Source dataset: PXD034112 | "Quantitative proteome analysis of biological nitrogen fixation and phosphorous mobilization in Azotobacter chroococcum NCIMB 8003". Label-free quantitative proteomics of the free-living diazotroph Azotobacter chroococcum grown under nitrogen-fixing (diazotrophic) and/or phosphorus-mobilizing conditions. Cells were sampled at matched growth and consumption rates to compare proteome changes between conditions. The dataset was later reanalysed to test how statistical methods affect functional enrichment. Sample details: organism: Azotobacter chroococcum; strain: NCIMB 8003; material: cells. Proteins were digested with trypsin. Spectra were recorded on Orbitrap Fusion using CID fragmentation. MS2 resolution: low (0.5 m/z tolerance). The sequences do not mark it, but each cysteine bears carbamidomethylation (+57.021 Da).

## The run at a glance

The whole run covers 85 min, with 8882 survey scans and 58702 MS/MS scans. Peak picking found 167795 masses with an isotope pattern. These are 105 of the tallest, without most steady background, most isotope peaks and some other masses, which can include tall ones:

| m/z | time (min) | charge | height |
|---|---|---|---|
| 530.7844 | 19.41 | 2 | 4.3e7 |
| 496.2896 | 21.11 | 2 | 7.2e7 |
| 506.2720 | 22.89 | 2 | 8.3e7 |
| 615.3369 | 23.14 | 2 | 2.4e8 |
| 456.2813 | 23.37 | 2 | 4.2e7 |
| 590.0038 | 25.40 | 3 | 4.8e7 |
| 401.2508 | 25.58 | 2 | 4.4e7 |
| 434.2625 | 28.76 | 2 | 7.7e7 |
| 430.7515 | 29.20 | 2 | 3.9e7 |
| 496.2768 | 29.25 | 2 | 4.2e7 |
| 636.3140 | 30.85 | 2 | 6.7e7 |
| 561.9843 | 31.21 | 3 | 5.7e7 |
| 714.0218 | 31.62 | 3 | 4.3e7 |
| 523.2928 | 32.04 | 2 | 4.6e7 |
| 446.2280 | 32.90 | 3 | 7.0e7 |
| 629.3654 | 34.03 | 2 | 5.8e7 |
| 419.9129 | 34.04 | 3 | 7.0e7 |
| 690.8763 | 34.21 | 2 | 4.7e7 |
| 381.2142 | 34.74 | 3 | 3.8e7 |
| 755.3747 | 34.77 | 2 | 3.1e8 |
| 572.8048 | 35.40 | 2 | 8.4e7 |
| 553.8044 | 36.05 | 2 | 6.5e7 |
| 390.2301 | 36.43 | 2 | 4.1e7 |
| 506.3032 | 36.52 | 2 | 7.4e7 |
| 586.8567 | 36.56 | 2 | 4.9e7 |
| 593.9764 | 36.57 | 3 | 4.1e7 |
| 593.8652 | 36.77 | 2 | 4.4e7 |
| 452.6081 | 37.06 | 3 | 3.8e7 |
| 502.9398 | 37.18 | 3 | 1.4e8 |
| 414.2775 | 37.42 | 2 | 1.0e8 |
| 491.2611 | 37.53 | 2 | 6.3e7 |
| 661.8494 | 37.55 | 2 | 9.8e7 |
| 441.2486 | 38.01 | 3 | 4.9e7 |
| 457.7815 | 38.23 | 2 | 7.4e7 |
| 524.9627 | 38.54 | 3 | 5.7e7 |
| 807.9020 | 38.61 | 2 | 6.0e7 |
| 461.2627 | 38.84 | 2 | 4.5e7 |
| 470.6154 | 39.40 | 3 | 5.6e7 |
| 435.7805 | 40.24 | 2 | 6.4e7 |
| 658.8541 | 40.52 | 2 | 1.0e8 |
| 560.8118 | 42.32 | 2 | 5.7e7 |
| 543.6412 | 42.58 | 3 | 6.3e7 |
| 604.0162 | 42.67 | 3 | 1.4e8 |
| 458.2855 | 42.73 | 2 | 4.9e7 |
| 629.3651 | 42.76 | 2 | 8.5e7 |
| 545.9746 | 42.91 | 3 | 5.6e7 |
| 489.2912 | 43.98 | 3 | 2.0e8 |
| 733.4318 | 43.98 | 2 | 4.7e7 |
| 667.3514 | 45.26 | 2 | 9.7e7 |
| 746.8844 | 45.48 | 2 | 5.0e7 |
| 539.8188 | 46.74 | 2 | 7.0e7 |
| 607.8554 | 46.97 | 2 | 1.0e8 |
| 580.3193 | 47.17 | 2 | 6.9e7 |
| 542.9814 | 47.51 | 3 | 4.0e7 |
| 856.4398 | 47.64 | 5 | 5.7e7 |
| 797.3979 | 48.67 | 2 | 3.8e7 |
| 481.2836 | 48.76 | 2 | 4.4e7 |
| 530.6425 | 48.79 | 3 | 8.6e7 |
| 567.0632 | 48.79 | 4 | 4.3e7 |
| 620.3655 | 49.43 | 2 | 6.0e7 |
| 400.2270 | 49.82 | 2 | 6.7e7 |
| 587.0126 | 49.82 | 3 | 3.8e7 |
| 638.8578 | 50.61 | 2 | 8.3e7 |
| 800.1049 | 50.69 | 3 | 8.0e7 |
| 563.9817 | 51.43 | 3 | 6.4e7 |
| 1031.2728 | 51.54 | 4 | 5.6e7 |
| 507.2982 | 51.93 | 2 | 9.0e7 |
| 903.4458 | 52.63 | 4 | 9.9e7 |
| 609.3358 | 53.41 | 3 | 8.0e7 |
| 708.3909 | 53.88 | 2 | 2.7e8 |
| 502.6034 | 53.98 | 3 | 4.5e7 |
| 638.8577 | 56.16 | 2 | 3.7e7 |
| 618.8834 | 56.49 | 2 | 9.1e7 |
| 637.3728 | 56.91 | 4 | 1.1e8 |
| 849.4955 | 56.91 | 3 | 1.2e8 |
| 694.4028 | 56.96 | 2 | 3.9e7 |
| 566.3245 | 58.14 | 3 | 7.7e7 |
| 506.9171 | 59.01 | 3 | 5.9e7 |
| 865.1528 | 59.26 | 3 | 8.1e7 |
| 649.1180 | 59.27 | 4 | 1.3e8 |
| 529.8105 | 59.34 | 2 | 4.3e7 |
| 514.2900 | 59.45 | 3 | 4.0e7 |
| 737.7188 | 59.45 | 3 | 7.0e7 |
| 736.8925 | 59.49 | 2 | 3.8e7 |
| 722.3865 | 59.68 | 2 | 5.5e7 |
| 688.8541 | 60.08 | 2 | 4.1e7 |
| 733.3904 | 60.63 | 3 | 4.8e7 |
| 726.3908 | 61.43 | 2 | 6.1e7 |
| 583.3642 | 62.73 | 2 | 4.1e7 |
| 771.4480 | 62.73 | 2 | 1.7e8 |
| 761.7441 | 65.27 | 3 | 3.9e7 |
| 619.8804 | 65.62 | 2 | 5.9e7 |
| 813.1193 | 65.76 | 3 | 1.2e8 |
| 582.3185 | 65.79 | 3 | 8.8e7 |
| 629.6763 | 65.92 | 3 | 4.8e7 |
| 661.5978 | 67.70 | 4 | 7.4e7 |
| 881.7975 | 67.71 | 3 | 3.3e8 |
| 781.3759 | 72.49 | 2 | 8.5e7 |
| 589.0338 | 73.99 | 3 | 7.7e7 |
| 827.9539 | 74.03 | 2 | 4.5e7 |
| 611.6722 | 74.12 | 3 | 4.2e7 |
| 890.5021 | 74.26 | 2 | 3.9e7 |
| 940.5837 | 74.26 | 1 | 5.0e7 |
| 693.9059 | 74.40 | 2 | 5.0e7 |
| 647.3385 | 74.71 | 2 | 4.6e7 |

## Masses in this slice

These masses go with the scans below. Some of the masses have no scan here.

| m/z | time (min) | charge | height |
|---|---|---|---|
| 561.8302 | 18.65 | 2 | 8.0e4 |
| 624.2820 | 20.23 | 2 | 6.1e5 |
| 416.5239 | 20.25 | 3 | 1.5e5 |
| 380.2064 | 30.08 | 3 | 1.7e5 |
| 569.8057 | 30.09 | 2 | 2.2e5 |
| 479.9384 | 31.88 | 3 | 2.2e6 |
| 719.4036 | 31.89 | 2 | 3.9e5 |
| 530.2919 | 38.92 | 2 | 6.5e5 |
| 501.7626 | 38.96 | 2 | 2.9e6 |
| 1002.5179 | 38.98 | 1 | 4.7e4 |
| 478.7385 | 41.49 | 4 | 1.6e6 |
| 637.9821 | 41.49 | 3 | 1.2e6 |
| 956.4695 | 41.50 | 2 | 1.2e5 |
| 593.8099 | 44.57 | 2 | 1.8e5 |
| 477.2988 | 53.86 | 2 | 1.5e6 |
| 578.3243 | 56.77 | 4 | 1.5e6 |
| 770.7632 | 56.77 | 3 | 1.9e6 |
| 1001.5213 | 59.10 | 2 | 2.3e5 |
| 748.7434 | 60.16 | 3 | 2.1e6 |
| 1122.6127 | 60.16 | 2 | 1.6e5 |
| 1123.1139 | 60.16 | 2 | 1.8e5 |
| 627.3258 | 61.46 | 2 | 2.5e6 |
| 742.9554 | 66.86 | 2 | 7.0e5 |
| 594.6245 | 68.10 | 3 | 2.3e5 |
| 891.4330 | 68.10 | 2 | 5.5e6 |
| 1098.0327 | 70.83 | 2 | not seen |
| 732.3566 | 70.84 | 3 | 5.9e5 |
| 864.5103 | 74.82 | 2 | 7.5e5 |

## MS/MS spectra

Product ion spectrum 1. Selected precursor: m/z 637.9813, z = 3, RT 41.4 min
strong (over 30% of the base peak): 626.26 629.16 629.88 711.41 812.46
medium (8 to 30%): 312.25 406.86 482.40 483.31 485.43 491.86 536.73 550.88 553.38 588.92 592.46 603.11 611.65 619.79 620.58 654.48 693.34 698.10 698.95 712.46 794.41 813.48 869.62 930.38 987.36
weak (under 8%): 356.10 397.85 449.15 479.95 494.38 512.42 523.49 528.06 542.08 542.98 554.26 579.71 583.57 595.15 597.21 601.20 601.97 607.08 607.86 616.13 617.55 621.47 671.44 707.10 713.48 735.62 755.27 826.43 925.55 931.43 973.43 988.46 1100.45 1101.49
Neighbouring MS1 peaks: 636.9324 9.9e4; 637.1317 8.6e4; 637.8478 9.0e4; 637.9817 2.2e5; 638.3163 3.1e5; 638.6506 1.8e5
Putative peptide: EGRGDNWDGLTGTAGIHR
Estimated probability: 0.99
Close rivals: n/a
Assignments:
- 312.25: y(2)
- 482.40: y(4)
- 553.38: y(5)
- 654.48: y(6)
- 711.41: y(7)
- 812.46: y(8)
- 406.86: y(8)^2
- 925.55: y(9)
- 491.86: y(10)^2
- 930.38: b(8)
- 987.36: b(9)
- 494.38: b(9)^2
- 1100.45: b(10)
- 550.88: b(10)^2
- 629.88: b(12)^2
- 869.62: b(17)^2
- 693.34: y(7)-18
- 794.41: y(8)-18
- 485.43: b(9)-18^2
- 592.46: b(11)-18^2
- 483.31: y(4) iso1
- 554.26: y(5) iso1
- 712.46: y(7) iso1
- 813.48: y(8) iso1
- 931.43: b(8) iso1
- 988.46: b(9) iso1
- 1101.49: b(10) iso1

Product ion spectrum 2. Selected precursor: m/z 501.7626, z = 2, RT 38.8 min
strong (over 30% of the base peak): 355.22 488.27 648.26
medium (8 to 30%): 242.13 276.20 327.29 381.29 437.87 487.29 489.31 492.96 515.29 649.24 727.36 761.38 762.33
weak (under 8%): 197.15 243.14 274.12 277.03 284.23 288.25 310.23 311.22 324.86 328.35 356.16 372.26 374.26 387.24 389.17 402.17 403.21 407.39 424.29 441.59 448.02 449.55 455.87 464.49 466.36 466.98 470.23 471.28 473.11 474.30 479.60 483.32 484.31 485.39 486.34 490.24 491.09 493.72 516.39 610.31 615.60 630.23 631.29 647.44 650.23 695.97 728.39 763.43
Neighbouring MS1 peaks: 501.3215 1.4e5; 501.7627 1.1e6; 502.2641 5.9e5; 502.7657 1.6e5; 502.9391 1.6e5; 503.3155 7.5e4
Putative peptide: AGLLCPDTR
Estimated probability: 0.99
Close rivals: n/a
Assignments:
- 276.20: y(2)
- 488.27: y(4)
- 648.26: y(5)
- 761.38: y(6)
- 381.29: y(6)^2
- 437.87: y(7)^2
- 242.13: b(3)
- 355.22: b(4)
- 515.29: b(5)
- 727.36: b(7)
- 470.23: y(4)-18
- 327.29: a(4)
- 487.29: a(5)
- 492.96: parent-18^2
- 356.16: b(4) iso1
- 489.31: y(4) iso1
- 516.39: b(5) iso1
- 649.24: y(5) iso1
- 728.39: b(7) iso1
- 762.33: y(6) iso1

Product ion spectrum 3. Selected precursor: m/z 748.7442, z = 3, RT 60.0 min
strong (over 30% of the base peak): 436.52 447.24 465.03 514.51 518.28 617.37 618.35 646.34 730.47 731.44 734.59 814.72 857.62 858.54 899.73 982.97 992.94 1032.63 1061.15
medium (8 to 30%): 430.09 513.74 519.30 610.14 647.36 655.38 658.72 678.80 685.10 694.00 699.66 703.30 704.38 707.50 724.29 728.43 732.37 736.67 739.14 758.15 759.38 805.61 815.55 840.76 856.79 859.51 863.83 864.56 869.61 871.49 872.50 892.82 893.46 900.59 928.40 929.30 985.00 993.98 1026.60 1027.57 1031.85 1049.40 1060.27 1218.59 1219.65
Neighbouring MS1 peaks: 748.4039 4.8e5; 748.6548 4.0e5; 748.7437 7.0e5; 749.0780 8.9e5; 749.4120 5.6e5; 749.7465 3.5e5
Putative peptide: FITVANIESKDPAQIVAGNEK
Estimated probability: 0.99
Close rivals: n/a
Assignments:
- 447.24: y(4)
- 518.28: y(5)
- 617.37: y(6)
- 730.47: y(7)
- 858.54: y(8)
- 1026.60: y(10)
- 513.74: y(10)^2
- 678.80: y(13)^2
- 892.82: y(17)^2
- 992.94: y(19)^2
- 646.34: b(6)
- 1218.59: b(11)
- 610.14: b(11)^2
- 658.72: b(12)^2
- 694.00: b(13)^2
- 758.15: b(14)^2
- 814.72: b(15)^2
- 899.73: b(17)^2
- 985.00: b(19)^2
- 871.49: b(8)-17
- 805.61: b(15)-18^2
- 1049.40: y(20)^2 or b(20)^2
- 519.30: y(5) iso1
- 618.35: y(6) iso1
- 647.36: b(6) iso1
- 859.51: y(8) iso1
- 872.50: b(8)-17 iso1
- 1027.57: y(10) iso1

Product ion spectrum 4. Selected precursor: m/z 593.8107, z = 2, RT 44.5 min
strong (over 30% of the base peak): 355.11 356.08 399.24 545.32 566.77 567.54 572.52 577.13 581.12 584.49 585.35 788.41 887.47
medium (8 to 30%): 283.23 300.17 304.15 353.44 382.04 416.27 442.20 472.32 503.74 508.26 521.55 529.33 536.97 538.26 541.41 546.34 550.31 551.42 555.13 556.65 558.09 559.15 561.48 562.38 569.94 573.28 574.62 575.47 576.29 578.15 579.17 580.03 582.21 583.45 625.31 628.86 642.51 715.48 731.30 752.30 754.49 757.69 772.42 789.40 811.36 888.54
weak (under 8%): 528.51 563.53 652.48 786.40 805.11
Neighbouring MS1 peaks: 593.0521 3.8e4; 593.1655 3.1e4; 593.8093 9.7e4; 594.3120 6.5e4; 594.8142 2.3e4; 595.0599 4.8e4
Putative peptide: NGQVGWELQR
Estimated probability: 0.99
Close rivals: n/a
Assignments:
- 416.27: y(3)
- 545.32: y(4)
- 731.30: y(5)
- 788.41: y(6)
- 887.47: y(7)
- 508.26: y(8)^2
- 536.97: y(9)^2
- 300.17: b(3)
- 399.24: b(4)
- 625.31: b(6)-17
- 584.49: parent-18^2
- 546.34: y(4) iso1
- 789.40: y(6) iso1
- 888.54: y(7) iso1

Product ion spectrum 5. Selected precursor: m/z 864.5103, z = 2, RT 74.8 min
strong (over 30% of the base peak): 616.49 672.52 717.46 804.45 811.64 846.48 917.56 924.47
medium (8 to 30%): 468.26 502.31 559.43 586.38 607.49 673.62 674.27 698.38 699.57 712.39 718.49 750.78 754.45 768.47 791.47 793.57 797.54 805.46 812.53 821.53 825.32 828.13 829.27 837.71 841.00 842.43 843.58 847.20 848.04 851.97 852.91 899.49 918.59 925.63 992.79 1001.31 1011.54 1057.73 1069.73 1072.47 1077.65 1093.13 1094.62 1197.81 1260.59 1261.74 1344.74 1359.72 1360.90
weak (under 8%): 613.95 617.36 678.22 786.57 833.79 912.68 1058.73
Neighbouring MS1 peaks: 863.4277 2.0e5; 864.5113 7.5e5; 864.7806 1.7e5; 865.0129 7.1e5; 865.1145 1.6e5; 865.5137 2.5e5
Putative peptide: AAILVDDLISTGGTLLR
Estimated probability: 0.99
Close rivals: n/a
Assignments:
- 502.31: y(4)
- 559.43: y(5)
- 616.49: y(6)
- 717.46: y(7)
- 804.45: y(8)
- 917.56: y(9)
- 1260.59: y(12)
- 1359.72: y(13)
- 829.27: y(16)^2
- 468.26: b(5)
- 698.38: b(7)
- 811.64: b(8)
- 924.47: b(9)
- 1011.54: b(10)
- 786.57: y(8)-18
- 1094.62: b(11)-18
- 793.57: y(15)^2 or b(8)-18
- 617.36: y(6) iso1
- 805.46: y(8) iso1
- 812.53: b(8) iso1
- 918.59: y(9) iso1
- 925.63: b(9) iso1
- 1261.74: y(12) iso1
- 1360.90: y(13) iso1

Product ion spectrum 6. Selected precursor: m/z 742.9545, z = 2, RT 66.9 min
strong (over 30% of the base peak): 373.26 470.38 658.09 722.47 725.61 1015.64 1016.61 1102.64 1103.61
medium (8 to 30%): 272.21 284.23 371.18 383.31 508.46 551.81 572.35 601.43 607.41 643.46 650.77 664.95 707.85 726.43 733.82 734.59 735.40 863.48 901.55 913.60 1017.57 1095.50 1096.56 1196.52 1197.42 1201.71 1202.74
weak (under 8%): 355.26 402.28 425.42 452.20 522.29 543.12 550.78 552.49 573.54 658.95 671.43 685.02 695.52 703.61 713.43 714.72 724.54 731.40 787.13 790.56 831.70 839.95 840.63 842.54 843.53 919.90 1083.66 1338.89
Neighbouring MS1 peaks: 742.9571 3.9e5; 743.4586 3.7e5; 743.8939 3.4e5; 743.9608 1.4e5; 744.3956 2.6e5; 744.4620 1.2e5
Putative peptide: AVIVSPQFAGLGVVK
Estimated probability: 0.99
Close rivals: n/a
Assignments:
- 402.28: y(4)
- 572.35: y(6)
- 643.46: y(7)
- 790.56: y(8)
- 1015.64: y(10)
- 508.46: y(10)^2
- 1102.64: y(11)
- 551.81: y(11)^2
- 1201.71: y(12)
- 601.43: y(12)^2
- 658.09: y(13)^2
- 284.23: b(3)
- 383.31: b(4)
- 470.38: b(5)
- 695.52: b(7)
- 842.54: b(8)
- 913.60: b(9)
- 1083.66: b(11)
- 1338.89: b(14)
- 901.55: y(9)-17
- 452.20: b(5)-18
- 355.26: a(4)
- 733.82: parent-18^2
- 573.54: y(6) iso1
- 1016.61: y(10) iso1
- 1103.61: y(11) iso1
- 1202.74: y(12) iso1

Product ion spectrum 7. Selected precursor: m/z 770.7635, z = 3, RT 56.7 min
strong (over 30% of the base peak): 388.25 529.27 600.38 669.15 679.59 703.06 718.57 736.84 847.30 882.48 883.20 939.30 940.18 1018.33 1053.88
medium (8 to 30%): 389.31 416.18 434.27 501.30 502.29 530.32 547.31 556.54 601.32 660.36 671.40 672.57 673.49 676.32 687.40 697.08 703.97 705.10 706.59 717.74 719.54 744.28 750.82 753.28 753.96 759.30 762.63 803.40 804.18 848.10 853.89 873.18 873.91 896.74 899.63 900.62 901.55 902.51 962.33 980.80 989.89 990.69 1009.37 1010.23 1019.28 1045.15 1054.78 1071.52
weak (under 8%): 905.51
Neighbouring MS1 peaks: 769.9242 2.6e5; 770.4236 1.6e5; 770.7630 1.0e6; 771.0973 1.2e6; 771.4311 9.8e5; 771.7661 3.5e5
Putative peptide: GFAGTLASGIVHKGDEVAVLPSGK
Estimated probability: 0.99
Close rivals: n/a
Assignments:
- 388.25: y(4)
- 501.30: y(5)
- 600.38: y(6)
- 671.40: y(7)
- 899.63: y(9)
- 1071.52: y(11)
- 669.15: y(13)^2
- 718.57: y(14)^2
- 803.40: y(16)^2
- 847.30: y(17)^2
- 882.48: y(18)^2
- 939.30: y(19)^2
- 989.89: y(20)^2
- 1018.33: y(21)^2
- 434.27: b(5)
- 547.31: b(6)
- 556.54: b(12)^2
- 706.59: b(15)^2
- 905.51: b(19)^2
- 962.33: b(20)^2
- 416.18: b(5)-18
- 529.27: b(6)-18
- 687.40: b(8)-18
- 744.28: b(9)-18
- 703.06: y(22)^3 or b(22)^3
- 1053.88: y(22)^2 or b(22)^2
- 389.31: y(4) iso1
- 530.32: b(6)-18 iso1
- 601.32: y(6) iso1
- 900.62: y(9) iso1

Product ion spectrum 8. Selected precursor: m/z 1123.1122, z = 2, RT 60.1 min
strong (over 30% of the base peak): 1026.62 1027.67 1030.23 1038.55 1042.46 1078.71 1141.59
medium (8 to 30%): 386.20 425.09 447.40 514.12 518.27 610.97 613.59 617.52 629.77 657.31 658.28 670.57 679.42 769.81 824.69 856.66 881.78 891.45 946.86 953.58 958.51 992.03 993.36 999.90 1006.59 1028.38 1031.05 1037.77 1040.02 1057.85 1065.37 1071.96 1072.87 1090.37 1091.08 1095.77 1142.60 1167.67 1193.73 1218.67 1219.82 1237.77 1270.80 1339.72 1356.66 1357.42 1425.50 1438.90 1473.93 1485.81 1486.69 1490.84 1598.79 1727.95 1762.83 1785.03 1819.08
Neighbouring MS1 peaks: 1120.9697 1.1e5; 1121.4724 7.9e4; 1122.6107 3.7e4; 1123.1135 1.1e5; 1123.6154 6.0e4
Putative peptide: FITVANIESKDPAQIVAGNEK picked at isotope +1
Estimated probability: 0.85
Close rivals: FITVAN(+0.98)IESKDPAQIVAGNEK (0.10)
Assignments (top candidate):
- 518.27: y(5)
- 1026.62: y(10)
- 1141.59: y(11)
- 1356.66: y(13)
- 1485.81: y(14)
- 1598.79: y(15)
- 1218.67: b(11)
- 1339.72: y(13)-17
- 958.51: b(9)-17
- 1027.67: y(10) iso1
- 1142.60: y(11) iso1
- 1219.82: b(11) iso1
- 1486.69: y(14) iso1

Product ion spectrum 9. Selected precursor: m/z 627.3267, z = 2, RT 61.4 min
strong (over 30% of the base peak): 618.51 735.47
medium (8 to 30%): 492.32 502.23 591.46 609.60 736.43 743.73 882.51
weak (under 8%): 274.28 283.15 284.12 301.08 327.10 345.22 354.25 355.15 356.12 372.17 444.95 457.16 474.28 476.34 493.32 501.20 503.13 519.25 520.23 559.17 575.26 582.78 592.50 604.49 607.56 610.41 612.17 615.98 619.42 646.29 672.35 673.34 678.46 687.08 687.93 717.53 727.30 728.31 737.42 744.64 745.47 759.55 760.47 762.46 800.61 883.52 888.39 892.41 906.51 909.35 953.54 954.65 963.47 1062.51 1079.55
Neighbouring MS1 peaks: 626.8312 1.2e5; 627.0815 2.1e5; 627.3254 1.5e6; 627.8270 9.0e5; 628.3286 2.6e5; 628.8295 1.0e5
Putative peptide: QGDAFGSVFAVR
Estimated probability: 0.99
Close rivals: n/a
Assignments:
- 274.28: y(2)
- 345.22: y(3)
- 492.32: y(4)
- 591.46: y(5)
- 678.46: y(6)
- 735.47: y(7)
- 882.51: y(8)
- 953.54: y(9)
- 372.17: b(4)
- 519.25: b(5)
- 474.28: y(4)-18
- 284.12: b(3)-17
- 355.15: b(4)-17
- 501.20: b(5)-18
- 502.23: b(5)-17
- 559.17: b(6)-17
- 618.51: parent-18^2
- 356.12: b(4)-17 iso1
- 493.32: y(4) iso1
- 503.13: b(5)-17 iso1
- 520.23: b(5) iso1
- 592.50: y(5) iso1
- 736.43: y(7) iso1
- 883.52: y(8) iso1
- 954.65: y(9) iso1

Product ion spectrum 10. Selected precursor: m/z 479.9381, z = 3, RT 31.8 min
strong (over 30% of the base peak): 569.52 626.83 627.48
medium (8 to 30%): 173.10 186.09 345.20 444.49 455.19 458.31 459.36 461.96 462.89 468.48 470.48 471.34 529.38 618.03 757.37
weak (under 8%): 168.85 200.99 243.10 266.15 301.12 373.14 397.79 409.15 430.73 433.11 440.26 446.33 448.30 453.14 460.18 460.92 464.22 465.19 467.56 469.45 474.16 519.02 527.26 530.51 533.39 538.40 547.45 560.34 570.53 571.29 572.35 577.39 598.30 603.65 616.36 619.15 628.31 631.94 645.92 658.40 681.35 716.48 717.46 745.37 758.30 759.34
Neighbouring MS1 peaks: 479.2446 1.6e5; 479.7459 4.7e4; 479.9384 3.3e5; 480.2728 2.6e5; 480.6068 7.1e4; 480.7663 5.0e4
Putative peptide: GKDTTRYSALIGR
Estimated probability: 0.99
Close rivals: n/a
Assignments:
- 345.20: y(3)
- 173.10: y(3)^2
- 458.31: y(4)
- 529.38: y(5)
- 616.36: y(6)
- 468.48: y(8)^2
- 569.52: y(10)^2
- 626.83: y(11)^2
- 186.09: b(2)
- 301.12: b(3)
- 618.03: y(11)-18^2
- 530.51: y(5) iso1

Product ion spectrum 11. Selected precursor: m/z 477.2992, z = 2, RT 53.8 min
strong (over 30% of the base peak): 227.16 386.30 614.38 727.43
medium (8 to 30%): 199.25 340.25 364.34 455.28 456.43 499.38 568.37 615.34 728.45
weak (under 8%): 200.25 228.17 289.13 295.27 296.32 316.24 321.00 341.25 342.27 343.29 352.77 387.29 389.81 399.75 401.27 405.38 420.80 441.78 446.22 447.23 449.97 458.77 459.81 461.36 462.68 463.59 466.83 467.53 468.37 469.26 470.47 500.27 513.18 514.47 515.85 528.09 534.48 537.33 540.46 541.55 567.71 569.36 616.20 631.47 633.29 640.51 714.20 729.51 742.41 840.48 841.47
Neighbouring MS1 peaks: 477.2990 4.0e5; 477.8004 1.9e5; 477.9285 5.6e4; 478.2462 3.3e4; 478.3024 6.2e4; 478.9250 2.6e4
Putative peptide: ILIDIPNR
Estimated probability: 0.99
Close rivals: n/a
Assignments:
- 386.30: y(3)
- 499.38: y(4)
- 614.38: y(5)
- 727.43: y(6)
- 364.34: y(6)^2
- 840.48: y(7)
- 420.80: y(7)^2
- 227.16: b(2)
- 340.25: b(3)
- 455.28: b(4)
- 568.37: b(5)
- 199.25: a(2)
- 468.37: parent-18^2
- 387.29: y(3) iso1
- 500.27: y(4) iso1
- 569.36: b(5) iso1
- 615.34: y(5) iso1
- 728.45: y(6) iso1

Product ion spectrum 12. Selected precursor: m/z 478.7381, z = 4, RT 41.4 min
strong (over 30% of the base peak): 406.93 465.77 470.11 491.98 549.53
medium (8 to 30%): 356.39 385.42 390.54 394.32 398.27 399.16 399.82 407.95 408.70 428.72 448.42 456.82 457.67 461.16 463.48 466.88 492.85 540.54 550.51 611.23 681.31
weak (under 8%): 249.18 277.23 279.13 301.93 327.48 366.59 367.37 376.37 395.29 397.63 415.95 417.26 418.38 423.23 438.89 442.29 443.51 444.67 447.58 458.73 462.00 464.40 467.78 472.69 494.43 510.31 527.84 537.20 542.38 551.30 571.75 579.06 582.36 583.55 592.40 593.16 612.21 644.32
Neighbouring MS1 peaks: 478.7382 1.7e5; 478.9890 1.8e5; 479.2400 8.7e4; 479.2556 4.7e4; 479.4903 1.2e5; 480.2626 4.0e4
Putative peptide: EGRGDNWDGLTGTAGIHR
Estimated probability: 0.99
Close rivals: n/a
Assignments:
- 356.39: y(7)^2
- 406.93: y(8)^2
- 463.48: y(9)^2
- 491.98: y(10)^2
- 549.53: y(11)^2
- 428.72: y(12)^3
- 465.77: b(8)^2
- 611.23: b(6)-18

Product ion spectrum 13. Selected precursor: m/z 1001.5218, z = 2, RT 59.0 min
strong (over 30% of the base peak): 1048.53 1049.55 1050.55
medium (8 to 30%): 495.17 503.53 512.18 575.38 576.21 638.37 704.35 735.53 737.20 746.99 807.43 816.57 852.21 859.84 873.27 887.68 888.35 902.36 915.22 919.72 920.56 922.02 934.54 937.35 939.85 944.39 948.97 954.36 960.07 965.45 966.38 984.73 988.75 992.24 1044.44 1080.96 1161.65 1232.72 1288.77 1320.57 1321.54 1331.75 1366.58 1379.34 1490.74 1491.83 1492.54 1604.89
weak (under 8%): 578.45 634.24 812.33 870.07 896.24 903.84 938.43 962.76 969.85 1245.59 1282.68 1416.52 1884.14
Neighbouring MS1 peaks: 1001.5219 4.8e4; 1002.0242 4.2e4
Putative peptide: INGNIGNSALGSSIEEEVAK
Estimated probability: 0.90
Close rivals: n/a
Assignments:
- 575.38: y(5)
- 704.35: y(6)
- 1048.53: y(10)
- 1161.65: y(11)
- 1232.72: y(12)
- 1490.74: y(15)
- 512.18: b(5)
- 495.17: b(5)-17
- 1049.55: y(10) iso1
- 1491.83: y(15) iso1

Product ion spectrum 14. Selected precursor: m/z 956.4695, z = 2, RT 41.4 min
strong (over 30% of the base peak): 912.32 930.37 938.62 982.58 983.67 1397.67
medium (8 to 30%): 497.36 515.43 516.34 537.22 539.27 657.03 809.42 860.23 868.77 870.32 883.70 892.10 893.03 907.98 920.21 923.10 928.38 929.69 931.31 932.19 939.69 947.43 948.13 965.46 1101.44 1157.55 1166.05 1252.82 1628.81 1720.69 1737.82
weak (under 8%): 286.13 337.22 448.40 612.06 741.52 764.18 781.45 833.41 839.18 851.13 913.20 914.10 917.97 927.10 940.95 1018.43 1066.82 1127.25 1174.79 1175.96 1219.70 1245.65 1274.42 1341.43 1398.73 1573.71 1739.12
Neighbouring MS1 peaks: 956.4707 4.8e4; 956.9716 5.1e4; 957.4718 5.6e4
Putative peptide: EGRGDNWDGLTGTAGIHR
Estimated probability: 0.60
Close rivals: something else (0.40)
Assignments:
- 982.58: y(10)
- 1397.67: y(13)
- 892.10: y(17)^2
- 515.43: b(5)
- 930.37: b(8)
- 1737.82: b(17)
- 965.46: y(10)-17
- 497.36: b(5)-18
- 912.32: b(8)-18
- 1720.69: b(17)-17
- 947.43: parent-18^2
- 913.20: b(8)-18 iso1
- 931.31: b(8) iso1
- 983.67: y(10) iso1
- 1398.73: y(13) iso1

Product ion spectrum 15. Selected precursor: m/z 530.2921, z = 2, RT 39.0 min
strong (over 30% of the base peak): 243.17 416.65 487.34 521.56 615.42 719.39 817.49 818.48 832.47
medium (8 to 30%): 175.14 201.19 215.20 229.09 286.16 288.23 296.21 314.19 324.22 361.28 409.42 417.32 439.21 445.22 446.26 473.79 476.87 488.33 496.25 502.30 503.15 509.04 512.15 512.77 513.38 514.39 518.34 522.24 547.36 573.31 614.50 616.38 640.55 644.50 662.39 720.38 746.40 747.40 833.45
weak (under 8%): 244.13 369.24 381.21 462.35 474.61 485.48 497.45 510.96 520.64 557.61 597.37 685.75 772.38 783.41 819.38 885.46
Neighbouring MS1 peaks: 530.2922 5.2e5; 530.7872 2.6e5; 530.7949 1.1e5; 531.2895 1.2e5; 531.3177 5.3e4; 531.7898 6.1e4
Putative peptide: LEAMQAQLR
Estimated probability: 0.99
Close rivals: n/a
Assignments:
- 175.14: y(1)
- 288.23: y(2)
- 487.34: y(4)
- 615.42: y(5)
- 746.40: y(6)
- 817.49: y(7)
- 409.42: y(7)^2
- 473.79: y(8)^2
- 243.17: b(2)
- 314.19: b(3)
- 445.22: b(4)
- 573.31: b(5)
- 772.38: b(7)
- 885.46: b(8)
- 597.37: y(5)-18
- 296.21: b(3)-18
- 215.20: a(2)
- 286.16: a(3)
- 521.56: parent-18^2
- 488.33: y(4) iso1
- 616.38: y(5) iso1
- 747.40: y(6) iso1
- 818.48: y(7) iso1

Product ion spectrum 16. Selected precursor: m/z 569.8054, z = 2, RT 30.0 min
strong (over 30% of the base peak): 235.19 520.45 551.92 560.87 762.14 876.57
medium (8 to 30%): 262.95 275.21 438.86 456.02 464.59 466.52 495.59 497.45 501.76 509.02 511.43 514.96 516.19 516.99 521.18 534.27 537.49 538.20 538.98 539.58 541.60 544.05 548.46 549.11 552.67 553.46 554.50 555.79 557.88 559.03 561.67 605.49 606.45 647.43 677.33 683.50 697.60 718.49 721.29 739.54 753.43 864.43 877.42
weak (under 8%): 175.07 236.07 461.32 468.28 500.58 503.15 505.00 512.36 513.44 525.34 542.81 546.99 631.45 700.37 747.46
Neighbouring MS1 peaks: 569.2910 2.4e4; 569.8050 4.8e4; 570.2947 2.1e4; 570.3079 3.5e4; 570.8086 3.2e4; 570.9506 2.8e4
Putative peptide: VYGTAWADKK
Estimated probability: 0.99
Close rivals: n/a
Assignments:
- 275.21: y(2)
- 461.32: y(4)
- 647.43: y(5)
- 718.49: y(6)
- 876.57: y(8)
- 438.86: y(8)^2
- 520.45: y(9)^2
- 262.95: b(2)
- 864.43: b(8)
- 700.37: y(6)-18
- 235.19: a(2)
- 560.87: parent-18^2
- 877.42: y(8) iso1

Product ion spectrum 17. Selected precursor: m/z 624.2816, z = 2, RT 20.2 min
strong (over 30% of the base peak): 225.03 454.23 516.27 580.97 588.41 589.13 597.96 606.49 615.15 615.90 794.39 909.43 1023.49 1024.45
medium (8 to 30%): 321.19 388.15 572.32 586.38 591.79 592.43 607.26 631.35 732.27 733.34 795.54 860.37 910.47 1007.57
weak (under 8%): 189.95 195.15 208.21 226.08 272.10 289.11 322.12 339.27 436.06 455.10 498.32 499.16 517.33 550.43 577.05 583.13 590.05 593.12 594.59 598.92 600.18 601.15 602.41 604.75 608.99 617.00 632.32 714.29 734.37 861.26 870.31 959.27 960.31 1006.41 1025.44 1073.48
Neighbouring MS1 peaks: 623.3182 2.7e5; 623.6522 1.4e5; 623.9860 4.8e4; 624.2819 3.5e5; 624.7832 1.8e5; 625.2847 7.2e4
Putative peptide: SHNDYDQVNR
Estimated probability: 0.99
Close rivals: n/a
Assignments:
- 289.11: y(2)
- 388.15: y(3)
- 516.27: y(4)
- 631.35: y(5)
- 794.39: y(6)
- 909.43: y(7)
- 1023.49: y(8)
- 580.97: y(9)^2
- 225.03: b(2)
- 339.27: b(3)
- 454.23: b(4)
- 732.27: b(6)
- 860.37: b(7)
- 959.27: b(8)
- 1073.48: b(9)
- 272.10: y(2)-17
- 498.32: y(4)-18
- 1006.41: y(8)-17
- 321.19: b(3)-18
- 600.18: b(5)-17
- 714.29: b(6)-18
- 615.15: parent-18^2
- 455.10: b(4) iso1
- 517.33: y(4) iso1
- 632.32: y(5) iso1
- 733.34: b(6) iso1
- 795.54: y(6) iso1
- 861.26: b(7) iso1
- 910.47: y(7) iso1
- 1024.45: y(8) iso1

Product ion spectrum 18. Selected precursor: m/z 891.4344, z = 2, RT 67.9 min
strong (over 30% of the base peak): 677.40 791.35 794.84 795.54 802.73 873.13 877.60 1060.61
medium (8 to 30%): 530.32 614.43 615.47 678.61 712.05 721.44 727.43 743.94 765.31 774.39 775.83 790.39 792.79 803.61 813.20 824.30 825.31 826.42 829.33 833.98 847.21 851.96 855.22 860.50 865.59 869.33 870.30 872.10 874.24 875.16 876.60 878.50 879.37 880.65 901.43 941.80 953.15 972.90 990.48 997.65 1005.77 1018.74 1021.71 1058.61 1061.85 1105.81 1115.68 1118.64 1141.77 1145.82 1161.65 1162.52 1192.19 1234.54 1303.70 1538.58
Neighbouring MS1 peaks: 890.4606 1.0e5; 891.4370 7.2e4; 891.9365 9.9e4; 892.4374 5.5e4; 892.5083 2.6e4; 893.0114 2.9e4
Putative peptide: ESDFGQQLSIFGNDPK
Estimated probability: 0.99
Close rivals: n/a
Assignments:
- 530.32: y(5)
- 677.40: y(6)
- 790.39: y(7)
- 877.60: y(8)
- 990.48: y(9)
- 1118.64: y(10)
- 1303.70: y(12)
- 1538.58: b(14)
- 860.50: y(8)-17
- 774.39: b(7)-18
- 1234.54: b(11)-18
- 878.50: y(8) iso1

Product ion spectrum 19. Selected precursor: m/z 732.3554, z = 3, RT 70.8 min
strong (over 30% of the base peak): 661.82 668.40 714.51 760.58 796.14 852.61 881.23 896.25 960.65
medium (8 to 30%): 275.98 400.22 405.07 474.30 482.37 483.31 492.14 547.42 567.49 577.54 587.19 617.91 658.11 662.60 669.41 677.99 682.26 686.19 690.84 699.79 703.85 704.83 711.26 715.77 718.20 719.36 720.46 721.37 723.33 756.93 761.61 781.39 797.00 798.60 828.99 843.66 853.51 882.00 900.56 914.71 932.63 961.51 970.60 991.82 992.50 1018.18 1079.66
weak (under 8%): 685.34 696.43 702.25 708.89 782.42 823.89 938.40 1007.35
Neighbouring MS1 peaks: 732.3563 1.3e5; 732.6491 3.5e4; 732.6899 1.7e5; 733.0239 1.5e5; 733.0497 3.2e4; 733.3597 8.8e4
Putative peptide: CDESIALAAMYTANHFPGVK
Estimated probability: 0.99
Close rivals: n/a
Assignments:
- 400.22: y(4)
- 547.42: y(5)
- 798.60: y(7)
- 970.60: y(9)
- 567.49: y(10)^2
- 668.40: y(12)^2
- 703.85: y(13)^2
- 760.58: y(14)^2
- 796.14: y(15)^2
- 852.61: y(16)^2
- 896.25: y(17)^2
- 960.65: y(18)^2
- 1018.18: y(19)^2
- 275.98: b(2)
- 405.07: b(3)
- 492.14: b(4)
- 781.39: y(7)-17
- 587.19: b(5)-18
- 782.42: y(7)-17 iso1

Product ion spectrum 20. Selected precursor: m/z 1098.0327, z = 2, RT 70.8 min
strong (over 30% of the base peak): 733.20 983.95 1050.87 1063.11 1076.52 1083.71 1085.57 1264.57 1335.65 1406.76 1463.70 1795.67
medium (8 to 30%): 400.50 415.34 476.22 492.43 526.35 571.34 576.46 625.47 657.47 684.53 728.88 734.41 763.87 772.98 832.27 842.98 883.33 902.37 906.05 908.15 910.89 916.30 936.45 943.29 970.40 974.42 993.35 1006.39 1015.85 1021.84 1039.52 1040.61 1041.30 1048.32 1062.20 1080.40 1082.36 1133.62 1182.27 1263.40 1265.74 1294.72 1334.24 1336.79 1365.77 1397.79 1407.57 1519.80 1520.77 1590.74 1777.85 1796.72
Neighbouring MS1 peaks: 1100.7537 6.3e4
Putative peptide: CDESIALAAMYTANHFPGVK
Estimated probability: 0.99
Close rivals: n/a
Assignments:
- 684.53: y(6)
- 970.40: y(9)
- 1133.62: y(10)
- 1264.57: y(11)
- 1335.65: y(12)
- 1406.76: y(13)
- 1519.80: y(14)
- 1590.74: y(15)
- 1795.67: b(16)
- 1777.85: b(16)-18
- 832.27: a(8)
- 1265.74: y(11) iso1
- 1336.79: y(12) iso1
- 1407.57: y(13) iso1
- 1520.77: y(14) iso1
- 1796.72: b(16) iso1

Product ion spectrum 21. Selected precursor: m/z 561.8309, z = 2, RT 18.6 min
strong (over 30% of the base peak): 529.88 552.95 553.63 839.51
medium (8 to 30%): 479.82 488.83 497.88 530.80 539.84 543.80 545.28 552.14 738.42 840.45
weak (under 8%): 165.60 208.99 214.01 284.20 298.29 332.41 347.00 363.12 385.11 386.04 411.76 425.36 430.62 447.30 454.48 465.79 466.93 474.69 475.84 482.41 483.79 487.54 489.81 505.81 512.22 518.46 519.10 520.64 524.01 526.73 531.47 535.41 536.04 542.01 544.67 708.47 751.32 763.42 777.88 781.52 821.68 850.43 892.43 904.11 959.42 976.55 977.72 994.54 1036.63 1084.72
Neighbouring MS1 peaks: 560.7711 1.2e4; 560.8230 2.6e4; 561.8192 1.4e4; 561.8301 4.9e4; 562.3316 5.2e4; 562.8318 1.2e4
Putative peptide: GRQPLSVTHK
Estimated probability: 0.90
Close rivals: n/a
Assignments:
- 284.20: y(2)
- 385.11: y(3)
- 781.52: y(7)
- 738.42: b(7)
- 839.51: b(8)
- 976.55: b(9)
- 488.83: b(9)^2
- 763.42: y(7)-18
- 892.43: y(8)-17
- 535.41: b(5)-17
- 479.82: b(9)-18^2
- 552.95: parent-18^2
- 840.45: b(8) iso1

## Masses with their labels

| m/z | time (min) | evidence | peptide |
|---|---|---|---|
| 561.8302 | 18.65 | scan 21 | GRQPLSVTHK |
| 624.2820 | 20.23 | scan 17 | SHNDYDQVNR |
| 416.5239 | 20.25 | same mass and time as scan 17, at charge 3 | SHNDYDQVNR |
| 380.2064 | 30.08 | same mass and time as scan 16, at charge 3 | VYGTAWADKK |
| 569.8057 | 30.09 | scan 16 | VYGTAWADKK |
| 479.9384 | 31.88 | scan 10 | GKDTTRYSALIGR |
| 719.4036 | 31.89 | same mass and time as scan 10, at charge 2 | GKDTTRYSALIGR |
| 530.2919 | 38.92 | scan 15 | LEAMQAQLR |
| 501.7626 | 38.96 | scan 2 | AGLLCPDTR |
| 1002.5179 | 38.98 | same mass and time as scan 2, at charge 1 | AGLLCPDTR |
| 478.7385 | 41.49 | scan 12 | EGRGDNWDGLTGTAGIHR |
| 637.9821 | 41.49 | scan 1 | EGRGDNWDGLTGTAGIHR |
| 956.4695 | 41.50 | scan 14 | EGRGDNWDGLTGTAGIHR (uncertain) |
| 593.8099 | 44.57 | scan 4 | NGQVGWELQR |
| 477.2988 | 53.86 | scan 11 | ILIDIPNR |
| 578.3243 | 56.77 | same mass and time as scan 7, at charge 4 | GFAGTLASGIVHKGDEVAVLPSGK |
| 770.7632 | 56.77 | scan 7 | GFAGTLASGIVHKGDEVAVLPSGK |
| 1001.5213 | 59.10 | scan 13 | INGNIGNSALGSSIEEEVAK |
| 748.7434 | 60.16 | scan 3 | FITVANIESKDPAQIVAGNEK |
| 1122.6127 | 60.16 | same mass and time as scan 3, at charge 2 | FITVANIESKDPAQIVAGNEK |
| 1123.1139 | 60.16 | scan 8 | FITVANIESKDPAQIVAGNEK picked at isotope +1 |
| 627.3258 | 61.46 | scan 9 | QGDAFGSVFAVR |
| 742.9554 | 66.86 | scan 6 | AVIVSPQFAGLGVVK |
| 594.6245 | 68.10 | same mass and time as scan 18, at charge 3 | ESDFGQQLSIFGNDPK |
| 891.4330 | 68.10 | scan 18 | ESDFGQQLSIFGNDPK |
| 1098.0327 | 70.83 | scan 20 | CDESIALAAMYTANHFPGVK |
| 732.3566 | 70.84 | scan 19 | CDESIALAAMYTANHFPGVK |
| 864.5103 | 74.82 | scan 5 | AAILVDDLISTGGTLLR |